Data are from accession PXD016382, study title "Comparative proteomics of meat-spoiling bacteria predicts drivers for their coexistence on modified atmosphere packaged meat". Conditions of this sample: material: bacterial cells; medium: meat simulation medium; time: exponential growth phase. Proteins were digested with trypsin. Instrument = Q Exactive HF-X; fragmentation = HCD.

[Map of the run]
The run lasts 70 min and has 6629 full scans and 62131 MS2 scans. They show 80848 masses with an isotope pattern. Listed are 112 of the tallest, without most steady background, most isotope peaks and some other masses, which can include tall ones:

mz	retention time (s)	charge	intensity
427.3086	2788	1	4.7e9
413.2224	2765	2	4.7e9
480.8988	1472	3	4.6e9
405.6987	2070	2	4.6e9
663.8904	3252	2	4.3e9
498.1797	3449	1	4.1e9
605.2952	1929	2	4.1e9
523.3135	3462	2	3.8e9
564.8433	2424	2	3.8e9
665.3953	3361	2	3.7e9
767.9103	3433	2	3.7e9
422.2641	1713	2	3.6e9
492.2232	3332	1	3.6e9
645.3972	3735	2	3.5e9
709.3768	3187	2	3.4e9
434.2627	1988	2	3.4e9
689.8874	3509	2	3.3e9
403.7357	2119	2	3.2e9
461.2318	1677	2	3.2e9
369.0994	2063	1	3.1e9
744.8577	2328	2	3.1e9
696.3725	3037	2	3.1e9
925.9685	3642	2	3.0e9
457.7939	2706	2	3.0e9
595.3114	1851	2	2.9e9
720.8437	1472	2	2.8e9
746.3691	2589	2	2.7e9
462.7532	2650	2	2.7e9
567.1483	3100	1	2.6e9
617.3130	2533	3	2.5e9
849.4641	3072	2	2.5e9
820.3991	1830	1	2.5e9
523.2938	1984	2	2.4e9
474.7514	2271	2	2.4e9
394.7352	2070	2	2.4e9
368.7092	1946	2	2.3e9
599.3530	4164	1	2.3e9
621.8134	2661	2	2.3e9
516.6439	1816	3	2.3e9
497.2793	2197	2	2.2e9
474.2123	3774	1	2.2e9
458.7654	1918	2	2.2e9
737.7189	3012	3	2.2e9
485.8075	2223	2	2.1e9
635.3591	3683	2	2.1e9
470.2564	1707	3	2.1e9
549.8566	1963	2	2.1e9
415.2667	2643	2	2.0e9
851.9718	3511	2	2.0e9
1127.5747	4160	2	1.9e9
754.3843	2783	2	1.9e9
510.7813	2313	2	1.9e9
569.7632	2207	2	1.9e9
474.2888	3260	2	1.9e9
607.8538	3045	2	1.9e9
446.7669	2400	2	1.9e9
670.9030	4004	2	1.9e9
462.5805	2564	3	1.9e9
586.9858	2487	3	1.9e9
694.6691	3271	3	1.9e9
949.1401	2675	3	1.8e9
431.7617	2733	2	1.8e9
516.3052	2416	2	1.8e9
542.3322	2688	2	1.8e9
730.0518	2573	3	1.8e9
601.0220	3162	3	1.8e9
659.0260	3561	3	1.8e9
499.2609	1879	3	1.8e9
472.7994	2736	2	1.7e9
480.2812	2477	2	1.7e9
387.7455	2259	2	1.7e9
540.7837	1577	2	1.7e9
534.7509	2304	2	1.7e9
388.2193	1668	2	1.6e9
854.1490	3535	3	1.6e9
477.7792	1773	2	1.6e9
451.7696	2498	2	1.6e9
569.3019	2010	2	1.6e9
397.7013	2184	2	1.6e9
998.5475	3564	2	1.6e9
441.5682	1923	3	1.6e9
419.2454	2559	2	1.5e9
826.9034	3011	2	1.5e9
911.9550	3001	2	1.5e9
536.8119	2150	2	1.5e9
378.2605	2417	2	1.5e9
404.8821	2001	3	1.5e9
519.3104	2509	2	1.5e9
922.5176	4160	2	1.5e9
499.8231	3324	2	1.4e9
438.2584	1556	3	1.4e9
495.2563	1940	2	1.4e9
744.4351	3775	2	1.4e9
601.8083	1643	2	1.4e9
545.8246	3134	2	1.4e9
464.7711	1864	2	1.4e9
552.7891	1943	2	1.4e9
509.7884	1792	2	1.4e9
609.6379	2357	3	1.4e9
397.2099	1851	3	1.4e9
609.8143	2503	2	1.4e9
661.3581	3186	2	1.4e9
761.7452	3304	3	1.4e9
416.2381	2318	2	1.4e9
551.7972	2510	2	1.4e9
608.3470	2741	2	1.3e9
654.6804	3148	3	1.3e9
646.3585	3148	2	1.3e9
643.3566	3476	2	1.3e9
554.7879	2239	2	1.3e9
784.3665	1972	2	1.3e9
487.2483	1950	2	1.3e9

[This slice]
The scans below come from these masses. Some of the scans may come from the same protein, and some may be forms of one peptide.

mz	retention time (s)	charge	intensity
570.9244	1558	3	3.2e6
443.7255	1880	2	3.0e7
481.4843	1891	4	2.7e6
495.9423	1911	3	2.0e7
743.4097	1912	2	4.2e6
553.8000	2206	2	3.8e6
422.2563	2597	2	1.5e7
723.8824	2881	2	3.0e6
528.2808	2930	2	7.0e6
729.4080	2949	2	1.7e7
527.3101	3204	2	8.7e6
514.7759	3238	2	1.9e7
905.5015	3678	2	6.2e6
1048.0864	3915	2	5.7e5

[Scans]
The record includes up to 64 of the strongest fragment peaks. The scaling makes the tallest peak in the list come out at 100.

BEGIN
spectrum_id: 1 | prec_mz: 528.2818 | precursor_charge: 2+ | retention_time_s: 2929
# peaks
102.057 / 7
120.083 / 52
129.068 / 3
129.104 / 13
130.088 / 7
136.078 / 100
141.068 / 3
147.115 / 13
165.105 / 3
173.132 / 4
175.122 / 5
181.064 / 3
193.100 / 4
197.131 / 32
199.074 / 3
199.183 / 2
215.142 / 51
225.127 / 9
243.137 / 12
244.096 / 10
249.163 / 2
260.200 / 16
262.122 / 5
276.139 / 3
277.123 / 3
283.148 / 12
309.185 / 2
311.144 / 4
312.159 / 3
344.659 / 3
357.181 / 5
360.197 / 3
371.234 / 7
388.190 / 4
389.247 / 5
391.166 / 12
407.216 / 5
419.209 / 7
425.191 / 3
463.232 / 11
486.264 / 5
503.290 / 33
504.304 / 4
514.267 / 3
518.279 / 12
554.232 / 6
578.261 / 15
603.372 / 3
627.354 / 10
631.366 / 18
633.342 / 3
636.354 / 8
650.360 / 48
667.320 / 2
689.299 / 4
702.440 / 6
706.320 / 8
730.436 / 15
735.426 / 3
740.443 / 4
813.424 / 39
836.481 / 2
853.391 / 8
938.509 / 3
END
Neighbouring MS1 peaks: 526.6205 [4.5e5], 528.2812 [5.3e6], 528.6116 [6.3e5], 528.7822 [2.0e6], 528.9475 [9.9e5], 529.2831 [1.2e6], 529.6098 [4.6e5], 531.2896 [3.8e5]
Fragment ions:
147.115: y1 +K
260.200: y2 +L
389.247: y3 +E
503.290: y4 +N
650.360: y5 +F
813.424: y6 +Y
407.216: y6^2
243.137: b2 +EL
667.320: b5 +YFN
129.104: y1-H2O
130.088: y1-NH3
371.234: y3-H2O
486.264: y4-NH3
225.127: b2-H2O
388.190: b3-H2O
102.057: a1
215.142: a2
244.096: int NE
262.122: int FN
283.148: int YF-CO
311.144: int YF
357.181: int NEL
391.166: int FNE
425.191: int YFN
554.232: int YFNE
120.083: F immonium
136.078: Y immonium
Shortlist: {"ELYFNELK": 0.99}

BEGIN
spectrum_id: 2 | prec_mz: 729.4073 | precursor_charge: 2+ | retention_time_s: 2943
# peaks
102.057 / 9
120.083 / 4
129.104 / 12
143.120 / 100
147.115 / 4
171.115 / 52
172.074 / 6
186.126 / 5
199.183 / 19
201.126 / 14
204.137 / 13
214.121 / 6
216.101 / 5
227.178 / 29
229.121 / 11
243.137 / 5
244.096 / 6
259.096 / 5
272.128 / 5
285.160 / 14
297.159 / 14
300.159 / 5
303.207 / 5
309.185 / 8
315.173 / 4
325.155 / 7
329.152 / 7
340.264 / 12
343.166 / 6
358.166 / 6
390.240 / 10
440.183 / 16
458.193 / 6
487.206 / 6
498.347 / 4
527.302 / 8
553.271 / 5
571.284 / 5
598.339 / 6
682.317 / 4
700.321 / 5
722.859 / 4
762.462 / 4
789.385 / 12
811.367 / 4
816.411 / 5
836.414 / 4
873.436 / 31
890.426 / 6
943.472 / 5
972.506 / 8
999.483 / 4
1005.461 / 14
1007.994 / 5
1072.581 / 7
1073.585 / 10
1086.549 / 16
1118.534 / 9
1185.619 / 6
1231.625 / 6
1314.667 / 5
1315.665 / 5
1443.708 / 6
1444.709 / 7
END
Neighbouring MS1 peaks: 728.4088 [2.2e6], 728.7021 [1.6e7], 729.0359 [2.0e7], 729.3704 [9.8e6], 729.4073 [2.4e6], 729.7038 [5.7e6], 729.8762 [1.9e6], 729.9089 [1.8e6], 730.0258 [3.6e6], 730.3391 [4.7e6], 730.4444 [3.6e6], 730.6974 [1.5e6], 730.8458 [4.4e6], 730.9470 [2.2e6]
Fragment ions:
147.115: y1 +K
789.385: y7
890.426: y8 +T
1005.461: y9 +D
1231.625: y11 +LI
227.178: b2 +LL
340.264: b3 +L
129.104: y1-H2O
199.183: a2
102.057: E immonium
Shortlist: {"LLLIDTPESNTNK": 0.99}

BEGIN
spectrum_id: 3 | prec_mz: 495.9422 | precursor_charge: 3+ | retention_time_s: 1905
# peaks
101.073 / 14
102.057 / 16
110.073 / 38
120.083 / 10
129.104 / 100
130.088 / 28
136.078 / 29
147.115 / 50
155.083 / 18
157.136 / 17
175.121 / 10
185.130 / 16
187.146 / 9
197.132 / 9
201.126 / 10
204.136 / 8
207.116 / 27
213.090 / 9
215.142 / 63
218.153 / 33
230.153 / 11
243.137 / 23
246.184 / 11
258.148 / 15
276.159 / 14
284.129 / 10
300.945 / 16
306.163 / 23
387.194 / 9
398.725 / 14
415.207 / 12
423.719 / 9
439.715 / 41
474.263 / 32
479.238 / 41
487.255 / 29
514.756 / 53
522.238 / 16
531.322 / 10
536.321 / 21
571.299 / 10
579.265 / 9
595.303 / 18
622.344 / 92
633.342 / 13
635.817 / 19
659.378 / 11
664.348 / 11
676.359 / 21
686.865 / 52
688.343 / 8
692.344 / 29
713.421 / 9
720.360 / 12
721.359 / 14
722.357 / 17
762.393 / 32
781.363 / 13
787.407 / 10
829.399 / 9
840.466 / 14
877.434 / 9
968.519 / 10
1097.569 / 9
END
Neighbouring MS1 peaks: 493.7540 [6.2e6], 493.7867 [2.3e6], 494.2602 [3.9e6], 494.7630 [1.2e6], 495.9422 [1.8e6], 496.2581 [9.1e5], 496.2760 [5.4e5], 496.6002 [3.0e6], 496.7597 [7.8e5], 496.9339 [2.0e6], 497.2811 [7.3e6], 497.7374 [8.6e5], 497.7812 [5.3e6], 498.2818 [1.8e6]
Fragment ions:
147.115: y1 +K
276.159: y2 +E
713.421: y6
536.321: y9^2 +TTR
622.344: y11^2 +GD
686.865: y12^2 +E
243.137: b2 +LE
387.194: b7^2
129.104: y1-H2O
130.088: y1-NH3
258.148: y2-H2O
215.142: a2
101.073: Q immonium
102.057: E immonium
Shortlist: {"LEGDTTRPLVQEK": 0.99}

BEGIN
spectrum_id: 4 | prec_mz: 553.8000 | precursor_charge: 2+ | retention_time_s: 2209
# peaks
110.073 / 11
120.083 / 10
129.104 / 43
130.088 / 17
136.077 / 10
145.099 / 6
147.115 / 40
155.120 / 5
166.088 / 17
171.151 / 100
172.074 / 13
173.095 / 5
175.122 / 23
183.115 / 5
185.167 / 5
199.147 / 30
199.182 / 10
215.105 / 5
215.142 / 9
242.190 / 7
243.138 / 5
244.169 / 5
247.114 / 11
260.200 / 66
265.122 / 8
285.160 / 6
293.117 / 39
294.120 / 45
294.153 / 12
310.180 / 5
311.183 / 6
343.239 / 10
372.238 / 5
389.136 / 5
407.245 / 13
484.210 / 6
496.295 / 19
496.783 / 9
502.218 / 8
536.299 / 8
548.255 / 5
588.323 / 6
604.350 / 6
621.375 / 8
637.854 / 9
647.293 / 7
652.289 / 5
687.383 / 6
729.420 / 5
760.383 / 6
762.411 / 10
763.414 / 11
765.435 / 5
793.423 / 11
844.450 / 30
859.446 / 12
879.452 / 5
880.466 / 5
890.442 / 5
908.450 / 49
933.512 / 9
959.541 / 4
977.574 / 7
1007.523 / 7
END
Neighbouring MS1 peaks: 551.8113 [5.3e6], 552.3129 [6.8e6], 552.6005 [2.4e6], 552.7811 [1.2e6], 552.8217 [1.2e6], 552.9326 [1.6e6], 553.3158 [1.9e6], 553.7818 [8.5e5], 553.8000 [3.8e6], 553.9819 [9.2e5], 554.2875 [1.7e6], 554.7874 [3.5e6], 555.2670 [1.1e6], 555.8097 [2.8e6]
Fragment ions:
147.115: y1 +K
294.153: y2 +M(ox)
621.375: y5 +TII
793.423: y7 +GD
908.450: y8 +D
1007.523: y9 +V
199.147: b2 +VV
129.104: y1-H2O
130.088: y1-NH3
343.239: y3-CH4SO
604.350: y5-NH3
729.420: y7-CH4SO
844.450: y8-CH4SO
890.442: y8-H2O
171.151: a2
389.136: int DGDT
Shortlist: {"VVDGDTIIM(ox)K": 0.99}

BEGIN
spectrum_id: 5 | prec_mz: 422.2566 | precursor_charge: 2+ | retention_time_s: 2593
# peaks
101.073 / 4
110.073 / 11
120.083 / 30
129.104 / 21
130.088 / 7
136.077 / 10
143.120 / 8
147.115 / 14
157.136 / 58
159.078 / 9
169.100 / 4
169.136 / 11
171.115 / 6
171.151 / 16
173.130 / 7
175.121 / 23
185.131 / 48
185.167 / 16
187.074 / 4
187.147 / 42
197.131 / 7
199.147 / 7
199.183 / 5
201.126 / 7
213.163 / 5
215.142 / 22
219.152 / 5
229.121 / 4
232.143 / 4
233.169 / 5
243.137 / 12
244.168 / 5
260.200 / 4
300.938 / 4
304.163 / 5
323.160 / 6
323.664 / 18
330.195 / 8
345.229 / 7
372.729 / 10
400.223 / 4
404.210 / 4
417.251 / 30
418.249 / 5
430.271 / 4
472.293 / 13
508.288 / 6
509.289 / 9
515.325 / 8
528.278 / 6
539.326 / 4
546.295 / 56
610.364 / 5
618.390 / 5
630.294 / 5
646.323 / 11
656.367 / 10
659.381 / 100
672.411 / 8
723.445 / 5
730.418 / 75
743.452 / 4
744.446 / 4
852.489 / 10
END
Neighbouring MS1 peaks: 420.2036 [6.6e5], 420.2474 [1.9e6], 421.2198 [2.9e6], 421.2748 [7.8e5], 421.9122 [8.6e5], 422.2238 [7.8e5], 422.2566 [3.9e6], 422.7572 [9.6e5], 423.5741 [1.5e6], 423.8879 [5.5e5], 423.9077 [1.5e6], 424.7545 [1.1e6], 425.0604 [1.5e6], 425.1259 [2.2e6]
Fragment ions:
175.121: y1 +R
304.163: y2 +E
417.251: y3 +L
546.295: y4 +E
659.381: y5 +I
330.195: y5^2
730.418: y6 +A
185.131: b2 +IA
400.223: y3-NH3
157.136: a2
243.137: int IE
Shortlist: {"IAIELER": 0.95}
Probable co-eluting peptide: TIVVEIATYKK, charge 3, m/z 422.26; its peaks: y1 147.115, b2 215.142, y4 539.326, y5 610.364, y6 723.445, y7 852.489

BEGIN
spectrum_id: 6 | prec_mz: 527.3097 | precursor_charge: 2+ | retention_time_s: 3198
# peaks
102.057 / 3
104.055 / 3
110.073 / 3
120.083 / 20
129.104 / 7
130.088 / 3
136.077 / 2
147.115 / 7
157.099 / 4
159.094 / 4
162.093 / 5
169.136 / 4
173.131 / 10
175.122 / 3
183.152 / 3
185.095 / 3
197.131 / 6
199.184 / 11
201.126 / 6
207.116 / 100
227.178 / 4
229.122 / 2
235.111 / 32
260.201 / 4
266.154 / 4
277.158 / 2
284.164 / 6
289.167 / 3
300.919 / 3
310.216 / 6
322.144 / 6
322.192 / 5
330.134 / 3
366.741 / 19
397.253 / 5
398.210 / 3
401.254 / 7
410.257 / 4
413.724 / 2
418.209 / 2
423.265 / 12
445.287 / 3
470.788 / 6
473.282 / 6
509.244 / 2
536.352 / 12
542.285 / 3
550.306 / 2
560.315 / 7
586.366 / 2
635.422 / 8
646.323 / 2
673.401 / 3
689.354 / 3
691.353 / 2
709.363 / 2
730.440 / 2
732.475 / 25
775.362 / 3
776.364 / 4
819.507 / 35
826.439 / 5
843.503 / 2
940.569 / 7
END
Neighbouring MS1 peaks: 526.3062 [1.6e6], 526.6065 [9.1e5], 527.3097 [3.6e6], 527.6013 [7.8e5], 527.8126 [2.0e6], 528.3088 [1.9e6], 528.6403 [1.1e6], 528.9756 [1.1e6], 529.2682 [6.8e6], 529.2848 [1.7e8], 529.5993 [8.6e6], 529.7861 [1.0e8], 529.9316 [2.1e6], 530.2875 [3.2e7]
Fragment ions:
147.115: y1 +K
260.201: y2 +L
423.265: y3 +Y
536.352: y4 +I
635.422: y5 +V
732.475: y6 +P
366.741: y6^2
819.507: y7 +S
410.257: y7^2
235.111: b2 +SF
322.144: b3 +S
129.104: y1-H2O
130.088: y1-NH3
401.254: y7-H2O^2
207.116: a2
157.099: int SP-CO
169.136: int PV-CO
185.095: int SP
197.131: int PV
266.154: int SPV-H2O
277.158: int IY
284.164: int SPV
310.216: int PVI
397.253: int SPVI
473.282: int PVIY
586.366: int PVIYL
120.083: F immonium
136.077: Y immonium
Shortlist: {"SFSPVIYLK": 0.99}

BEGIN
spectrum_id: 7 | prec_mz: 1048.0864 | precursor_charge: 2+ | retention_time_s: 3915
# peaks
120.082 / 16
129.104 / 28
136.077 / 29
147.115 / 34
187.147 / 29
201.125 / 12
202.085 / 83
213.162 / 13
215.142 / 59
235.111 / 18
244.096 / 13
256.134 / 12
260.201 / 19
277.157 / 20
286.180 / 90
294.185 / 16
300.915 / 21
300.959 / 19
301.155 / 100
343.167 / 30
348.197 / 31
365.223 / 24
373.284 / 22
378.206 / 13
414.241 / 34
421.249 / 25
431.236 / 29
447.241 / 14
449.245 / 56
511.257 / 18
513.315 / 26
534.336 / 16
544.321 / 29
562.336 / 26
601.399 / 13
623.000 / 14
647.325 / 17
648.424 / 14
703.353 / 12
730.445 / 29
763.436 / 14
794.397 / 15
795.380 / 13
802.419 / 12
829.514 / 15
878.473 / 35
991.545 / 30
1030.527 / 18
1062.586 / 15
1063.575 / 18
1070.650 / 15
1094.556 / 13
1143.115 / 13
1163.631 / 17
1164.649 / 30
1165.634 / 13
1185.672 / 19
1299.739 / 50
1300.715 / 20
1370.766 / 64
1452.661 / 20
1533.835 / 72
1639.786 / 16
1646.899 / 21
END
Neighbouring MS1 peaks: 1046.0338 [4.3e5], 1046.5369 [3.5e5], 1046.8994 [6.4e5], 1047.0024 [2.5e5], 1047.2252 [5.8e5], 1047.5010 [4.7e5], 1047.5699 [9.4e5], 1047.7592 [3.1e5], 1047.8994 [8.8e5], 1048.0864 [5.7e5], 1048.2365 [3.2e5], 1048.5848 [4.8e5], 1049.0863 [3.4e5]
Fragment ions:
147.115: y1 +K
260.201: y2 +L
373.284: y3 +L
601.399: y5 +EV
730.445: y6 +E
829.514: y7 +V
1070.650: y9 +QL
1185.672: y10 +D
1299.739: y11 +N
1370.766: y12 +A
1533.835: y13 +Y
1646.899: y14 +L
215.142: b2 +TL
286.180: b3 +A
449.245: b4 +Y
562.336: b5 +L
129.104: y1-H2O
431.236: b4-H2O
544.321: b5-H2O
187.147: a2
421.249: a4
534.336: a5
213.162: int LV
235.111: int AY
244.096: int DQ
277.157: int YL
348.197: int LAY
136.077: Y immonium
Shortlist: {"TLAYLYANDQLVEEVLLK": 0.99}
Probable co-eluting peptide: DVAGLSVEETAEVFAEWNK, charge 2, m/z 1047.51; its peaks: b4 343.167, y3 447.241, y5 647.325, y6 794.397

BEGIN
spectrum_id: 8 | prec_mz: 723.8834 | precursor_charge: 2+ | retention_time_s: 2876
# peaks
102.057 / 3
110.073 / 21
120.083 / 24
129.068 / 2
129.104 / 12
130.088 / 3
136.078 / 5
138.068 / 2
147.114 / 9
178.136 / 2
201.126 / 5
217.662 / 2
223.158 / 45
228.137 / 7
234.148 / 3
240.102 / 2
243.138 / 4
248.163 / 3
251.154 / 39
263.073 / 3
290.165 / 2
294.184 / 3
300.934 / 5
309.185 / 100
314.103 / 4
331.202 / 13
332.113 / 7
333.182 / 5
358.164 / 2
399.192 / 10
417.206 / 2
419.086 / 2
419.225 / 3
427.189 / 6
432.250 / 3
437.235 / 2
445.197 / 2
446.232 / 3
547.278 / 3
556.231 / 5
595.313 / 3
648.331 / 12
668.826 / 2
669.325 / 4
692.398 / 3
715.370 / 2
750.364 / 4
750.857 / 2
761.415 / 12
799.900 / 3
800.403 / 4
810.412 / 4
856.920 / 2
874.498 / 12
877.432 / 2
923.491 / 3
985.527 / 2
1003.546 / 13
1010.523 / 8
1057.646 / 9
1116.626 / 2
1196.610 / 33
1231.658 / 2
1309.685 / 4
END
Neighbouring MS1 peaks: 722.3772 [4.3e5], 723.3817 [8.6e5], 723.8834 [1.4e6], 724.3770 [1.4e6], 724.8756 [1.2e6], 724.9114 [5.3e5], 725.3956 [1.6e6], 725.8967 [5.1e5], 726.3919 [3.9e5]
Fragment ions:
147.114: y1 +K
333.182: y3 +GE
432.250: y4 +V
595.313: y5 +Y
810.412: y7 +TN
923.491: y8 +L
1010.523: y9 +S
1196.610: y10 +W
1309.685: y11 +I
251.154: b2 +HI
437.235: b3 +W
129.104: y1-H2O
130.088: y1-NH3
419.225: b3-H2O
223.158: a2
715.370: parent-NH3^2
102.057: E immonium
110.073: H immonium
136.078: Y immonium
Shortlist: {"HIWSLTNYVGEK": 0.99}

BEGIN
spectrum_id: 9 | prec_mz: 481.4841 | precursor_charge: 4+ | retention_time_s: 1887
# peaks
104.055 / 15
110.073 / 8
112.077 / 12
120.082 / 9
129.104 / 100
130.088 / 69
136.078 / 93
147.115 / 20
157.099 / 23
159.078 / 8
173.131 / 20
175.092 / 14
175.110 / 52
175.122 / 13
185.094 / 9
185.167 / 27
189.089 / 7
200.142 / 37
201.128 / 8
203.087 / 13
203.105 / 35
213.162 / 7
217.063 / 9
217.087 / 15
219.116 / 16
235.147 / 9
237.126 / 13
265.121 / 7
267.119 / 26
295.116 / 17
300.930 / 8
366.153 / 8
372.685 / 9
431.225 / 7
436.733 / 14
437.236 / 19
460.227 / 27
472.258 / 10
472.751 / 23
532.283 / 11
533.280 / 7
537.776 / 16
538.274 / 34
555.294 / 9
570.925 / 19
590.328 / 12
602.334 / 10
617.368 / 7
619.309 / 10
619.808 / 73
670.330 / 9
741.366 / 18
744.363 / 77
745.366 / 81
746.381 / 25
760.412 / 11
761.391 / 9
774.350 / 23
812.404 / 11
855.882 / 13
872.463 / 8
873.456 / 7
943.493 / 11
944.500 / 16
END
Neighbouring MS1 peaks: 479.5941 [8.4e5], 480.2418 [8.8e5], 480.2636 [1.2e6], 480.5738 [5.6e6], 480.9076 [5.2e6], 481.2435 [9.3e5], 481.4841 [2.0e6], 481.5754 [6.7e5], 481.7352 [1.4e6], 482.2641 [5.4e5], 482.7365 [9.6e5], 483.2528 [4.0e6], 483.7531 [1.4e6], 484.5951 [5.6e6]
Fragment ions: nothing assigned
Shortlist: none found

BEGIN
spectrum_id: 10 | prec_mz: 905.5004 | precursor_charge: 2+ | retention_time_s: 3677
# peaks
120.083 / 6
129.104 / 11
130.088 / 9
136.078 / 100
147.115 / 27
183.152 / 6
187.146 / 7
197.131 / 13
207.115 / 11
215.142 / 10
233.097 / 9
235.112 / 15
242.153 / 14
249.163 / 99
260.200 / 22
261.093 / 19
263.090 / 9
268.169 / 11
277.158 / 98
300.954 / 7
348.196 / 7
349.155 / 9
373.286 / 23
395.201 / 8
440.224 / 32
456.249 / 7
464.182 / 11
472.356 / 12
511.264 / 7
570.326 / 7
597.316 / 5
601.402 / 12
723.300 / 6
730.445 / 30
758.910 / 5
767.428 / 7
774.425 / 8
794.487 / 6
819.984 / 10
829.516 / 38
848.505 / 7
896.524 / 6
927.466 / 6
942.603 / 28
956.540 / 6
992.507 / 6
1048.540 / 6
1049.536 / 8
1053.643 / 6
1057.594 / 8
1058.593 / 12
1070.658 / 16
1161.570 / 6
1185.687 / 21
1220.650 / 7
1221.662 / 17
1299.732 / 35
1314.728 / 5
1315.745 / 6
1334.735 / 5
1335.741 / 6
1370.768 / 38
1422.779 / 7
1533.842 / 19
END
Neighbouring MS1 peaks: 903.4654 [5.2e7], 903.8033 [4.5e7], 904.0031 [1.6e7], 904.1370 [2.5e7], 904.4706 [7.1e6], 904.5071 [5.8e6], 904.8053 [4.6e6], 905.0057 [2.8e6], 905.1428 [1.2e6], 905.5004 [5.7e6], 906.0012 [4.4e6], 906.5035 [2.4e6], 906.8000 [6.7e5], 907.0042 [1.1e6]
Against scan 7, this peptide measures about 285.17 Da lighter. Recurring here: that scan's y5, y6, y7, y9, y10, y11, y12 and y13. Shifted by that mass: that scan's b5 to 277.158 (b2 here).
Fragment ions:
147.115: y1 +K
260.200: y2 +L
373.286: y3 +L
472.356: y4 +V
601.402: y5 +E
730.445: y6 +E
829.516: y7 +V
942.603: y8 +L
1070.658: y9 +Q
1185.687: y10 +D
1299.732: y11 +N
1370.768: y12 +A
1533.842: y13 +Y
767.428: y13^2
277.158: b2 +YL
440.224: b3 +Y
511.264: b4 +A
129.104: y1-H2O
130.088: y1-NH3
1053.643: y9-NH3
758.910: y13-NH3^2
249.163: a2
207.115: int YA-CO
235.112: int YA
242.153: int QL
348.196: int LYA
349.155: int YAN
456.249: int DQLV
464.182: int YAND
136.078: Y immonium
Shortlist: {"YLYANDQLVEEVLLK": 0.99}

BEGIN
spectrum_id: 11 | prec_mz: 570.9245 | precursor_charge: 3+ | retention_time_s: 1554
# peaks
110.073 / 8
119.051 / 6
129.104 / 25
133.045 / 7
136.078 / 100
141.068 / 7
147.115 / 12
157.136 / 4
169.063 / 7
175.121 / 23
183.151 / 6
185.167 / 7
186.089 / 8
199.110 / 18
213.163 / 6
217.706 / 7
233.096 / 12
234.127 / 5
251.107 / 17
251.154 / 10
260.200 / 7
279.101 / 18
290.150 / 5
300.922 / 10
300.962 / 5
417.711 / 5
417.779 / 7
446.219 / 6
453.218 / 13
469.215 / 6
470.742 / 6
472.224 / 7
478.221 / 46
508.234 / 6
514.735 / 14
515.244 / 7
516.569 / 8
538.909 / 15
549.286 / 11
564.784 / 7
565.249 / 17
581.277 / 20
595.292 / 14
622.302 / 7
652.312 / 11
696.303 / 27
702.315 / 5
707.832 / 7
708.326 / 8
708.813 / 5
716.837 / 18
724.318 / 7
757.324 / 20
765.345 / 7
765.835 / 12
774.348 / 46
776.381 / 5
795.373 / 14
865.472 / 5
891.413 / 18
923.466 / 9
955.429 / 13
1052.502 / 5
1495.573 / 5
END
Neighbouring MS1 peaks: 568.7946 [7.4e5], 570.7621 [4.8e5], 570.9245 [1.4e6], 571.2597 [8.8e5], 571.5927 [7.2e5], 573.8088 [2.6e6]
Fragment ions:
175.121: y1 +R
290.150: y2 +D
453.218: y3 +Y
581.277: y4 +Q
696.303: y5 +D
795.373: y6 +V
923.466: y7 +K
595.292: y9^2 +HE
652.312: y10^2 +N
716.837: y11^2 +E
774.348: y12^2 +D
516.569: y12^3
279.101: b2 +YD
508.234: b8^2
707.832: y11-H2O^2
708.326: y11-NH3^2
765.345: y12-H2O^2
765.835: y12-NH3^2
251.107: a2
565.249: parent-NH3^3
110.073: H immonium
136.078: Y immonium
Shortlist: {"YDENHEKVDQYDR": 0.99}

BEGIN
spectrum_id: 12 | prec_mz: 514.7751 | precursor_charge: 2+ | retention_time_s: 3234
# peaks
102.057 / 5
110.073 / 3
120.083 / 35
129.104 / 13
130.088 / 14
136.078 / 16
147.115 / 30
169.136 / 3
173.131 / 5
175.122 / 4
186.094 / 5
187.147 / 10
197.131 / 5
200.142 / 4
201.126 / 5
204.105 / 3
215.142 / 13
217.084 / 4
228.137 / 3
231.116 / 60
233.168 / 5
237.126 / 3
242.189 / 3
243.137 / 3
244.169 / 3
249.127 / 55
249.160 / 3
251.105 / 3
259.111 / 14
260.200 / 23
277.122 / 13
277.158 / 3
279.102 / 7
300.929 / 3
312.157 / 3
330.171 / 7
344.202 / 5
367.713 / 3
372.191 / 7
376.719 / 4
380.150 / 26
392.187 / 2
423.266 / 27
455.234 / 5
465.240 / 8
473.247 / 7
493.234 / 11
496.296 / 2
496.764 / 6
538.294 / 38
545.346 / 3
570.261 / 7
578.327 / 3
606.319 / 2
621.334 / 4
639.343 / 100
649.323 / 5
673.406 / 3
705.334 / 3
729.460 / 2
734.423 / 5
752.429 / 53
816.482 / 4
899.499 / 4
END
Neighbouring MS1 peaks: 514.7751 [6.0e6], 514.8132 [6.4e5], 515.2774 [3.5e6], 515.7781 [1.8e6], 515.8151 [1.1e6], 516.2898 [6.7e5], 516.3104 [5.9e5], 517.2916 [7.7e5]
Fragment ions:
147.115: y1 +K
260.200: y2 +L
423.266: y3 +Y
538.294: y4 +D
639.343: y5 +T
752.429: y6 +L
376.719: y6^2
899.499: y7 +F
277.122: b2 +EF
129.104: y1-H2O
130.088: y1-NH3
242.189: y2-H2O
621.334: y5-H2O
734.423: y6-H2O
367.713: y6-H2O^2
259.111: b2-H2O
473.247: b4-H2O
102.057: a1
249.127: a2
187.147: int LT-CO
197.131: int LT-H2O
215.142: int LT
217.084: int TD
251.105: int DY-CO
277.158: int YL
279.102: int DY
312.157: int LTD-H2O
330.171: int LTD
380.150: int TDY
392.187: int DYL
493.234: int LTDY
120.083: F immonium
136.078: Y immonium
Shortlist: {"EFLTDYLK": 0.99}

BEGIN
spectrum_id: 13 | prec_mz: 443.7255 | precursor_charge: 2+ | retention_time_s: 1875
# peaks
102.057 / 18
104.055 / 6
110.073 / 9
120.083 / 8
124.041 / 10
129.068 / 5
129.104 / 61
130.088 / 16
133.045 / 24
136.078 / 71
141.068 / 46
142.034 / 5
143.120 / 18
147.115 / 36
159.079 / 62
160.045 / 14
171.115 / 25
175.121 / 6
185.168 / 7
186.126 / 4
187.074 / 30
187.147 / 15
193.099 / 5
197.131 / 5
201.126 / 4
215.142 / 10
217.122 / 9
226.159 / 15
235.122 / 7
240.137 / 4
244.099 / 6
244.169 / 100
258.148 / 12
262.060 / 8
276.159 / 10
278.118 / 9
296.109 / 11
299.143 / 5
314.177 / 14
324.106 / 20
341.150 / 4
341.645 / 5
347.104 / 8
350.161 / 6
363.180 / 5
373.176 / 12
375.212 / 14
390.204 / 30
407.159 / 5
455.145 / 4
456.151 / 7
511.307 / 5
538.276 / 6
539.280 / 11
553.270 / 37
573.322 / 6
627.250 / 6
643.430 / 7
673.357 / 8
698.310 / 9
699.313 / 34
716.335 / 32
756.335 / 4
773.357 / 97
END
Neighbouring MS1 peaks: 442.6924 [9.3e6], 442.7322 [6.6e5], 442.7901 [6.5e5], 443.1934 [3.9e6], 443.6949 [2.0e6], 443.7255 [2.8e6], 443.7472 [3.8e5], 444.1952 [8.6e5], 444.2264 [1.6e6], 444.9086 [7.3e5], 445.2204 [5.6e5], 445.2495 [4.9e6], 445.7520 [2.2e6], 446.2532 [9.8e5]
Fragment ions:
147.115: y1 +K
276.159: y2 +E
390.204: y3 +N
553.270: y4 +Y
716.335: y5 +Y
773.357: y6 +G
171.115: b2 +LG
129.104: y1-H2O
130.088: y1-NH3
258.148: y2-H2O
373.176: y3-NH3
699.313: y5-NH3
350.161: y5-NH3^2
756.335: y6-NH3
143.120: a2
407.159: int YNE
102.057: E immonium
136.078: Y immonium
Shortlist: {"LGYYNEK": 0.99}

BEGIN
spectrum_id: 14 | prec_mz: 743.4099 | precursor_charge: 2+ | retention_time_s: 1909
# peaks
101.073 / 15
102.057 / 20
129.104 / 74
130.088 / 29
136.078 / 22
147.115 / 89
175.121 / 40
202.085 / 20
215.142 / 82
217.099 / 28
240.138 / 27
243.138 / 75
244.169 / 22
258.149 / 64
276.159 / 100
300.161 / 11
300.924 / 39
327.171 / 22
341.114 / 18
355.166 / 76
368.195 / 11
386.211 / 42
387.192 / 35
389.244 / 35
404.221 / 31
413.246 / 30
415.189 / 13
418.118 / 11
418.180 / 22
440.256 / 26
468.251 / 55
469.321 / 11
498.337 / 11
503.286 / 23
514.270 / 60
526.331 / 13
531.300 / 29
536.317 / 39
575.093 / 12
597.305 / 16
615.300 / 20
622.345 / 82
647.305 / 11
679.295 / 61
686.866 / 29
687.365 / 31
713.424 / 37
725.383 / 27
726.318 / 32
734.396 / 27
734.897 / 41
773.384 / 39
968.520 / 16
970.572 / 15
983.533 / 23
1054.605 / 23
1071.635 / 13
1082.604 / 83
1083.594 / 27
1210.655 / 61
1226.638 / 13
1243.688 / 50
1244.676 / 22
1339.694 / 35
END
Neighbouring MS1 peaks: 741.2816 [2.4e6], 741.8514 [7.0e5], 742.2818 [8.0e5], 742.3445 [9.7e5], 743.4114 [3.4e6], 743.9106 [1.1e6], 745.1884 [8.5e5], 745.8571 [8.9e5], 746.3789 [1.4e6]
Same neutral mass as scan 3, at another charge and at about the same time. Recurring here: scan 3's b2, b7^2, y1, y2, y6, y9^2, y11^2 and y12^2.
Fragment ions:
147.115: y1 +K
276.159: y2 +E
404.221: y3 +Q
503.286: y4 +V
713.424: y6 +PL
970.572: y8 +TR
1071.635: y9 +T
536.317: y9^2
1243.688: y11 +GD
622.345: y11^2
686.866: y12^2 +E
243.138: b2 +LE
300.161: b3 +G
415.189: b4 +D
773.384: b7 +TTR
387.192: b7^2
983.533: b9 +PL
1082.604: b10 +V
1210.655: b11 +Q
1339.694: b12 +E
129.104: y1-H2O
130.088: y1-NH3
258.149: y2-H2O
386.211: y3-H2O
1054.605: y9-NH3
1226.638: y11-NH3
215.142: a2
734.396: parent-H2O^2
734.897: parent-NH3^2
101.073: Q immonium
102.057: E immonium
687.365: y12^2 13C
Shortlist: {"LEGDTTRPLVQEK": 0.99}

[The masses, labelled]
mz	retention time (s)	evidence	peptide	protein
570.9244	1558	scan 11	YDENHEKVDQYDR	Thermonuclease family protein (A0AAW9JSK3)
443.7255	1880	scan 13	LGYYNEK	Thermonuclease family protein (A0AAW9JSK3)
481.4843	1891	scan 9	unknown	-
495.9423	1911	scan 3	LEGDTTRPLVQEK	aroK
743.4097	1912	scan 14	LEGDTTRPLVQEK	aroK
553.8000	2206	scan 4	VVDGDTIIM(ox)K	Thermonuclease family protein (A0AAW9JSK3)
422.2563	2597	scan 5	IAIELER	Thermonuclease family protein (A0AAW9JSK3)
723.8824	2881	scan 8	HIWSLTNYVGEK	Thermonuclease family protein (A0AAW9JSK3)
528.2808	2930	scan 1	ELYFNELK	Thermonuclease family protein (A0AAW9JSK3)
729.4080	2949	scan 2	LLLIDTPESNTNK	Thermonuclease family protein (A0AAW9JSK3)
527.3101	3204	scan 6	SFSPVIYLK	aroK
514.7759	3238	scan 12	EFLTDYLK	Thermonuclease family protein (A0AAW9JSK3)
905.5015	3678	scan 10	YLYANDQLVEEVLLK	Thermonuclease family protein (A0AAW9JSK3)
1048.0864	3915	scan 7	TLAYLYANDQLVEEVLLK	Thermonuclease family protein (A0AAW9JSK3)

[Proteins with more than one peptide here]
- Scans 1, 2, 4, 5, 7, 8, 10, 11, 12 and 13: 10 peptides of Thermonuclease family protein (RAK27_07500, A0AAW9JSK3). These scans cover residues 40-56, 66-78, 91-98, 106-136, 142-156 and 168-179 of its 185 residues.
- Scans 3, 6 and 14: 2 peptides of Shikimate kinase (aroK, A0AAW9JY74). These scans cover residues 92-100 and 110-122 of its 167 residues.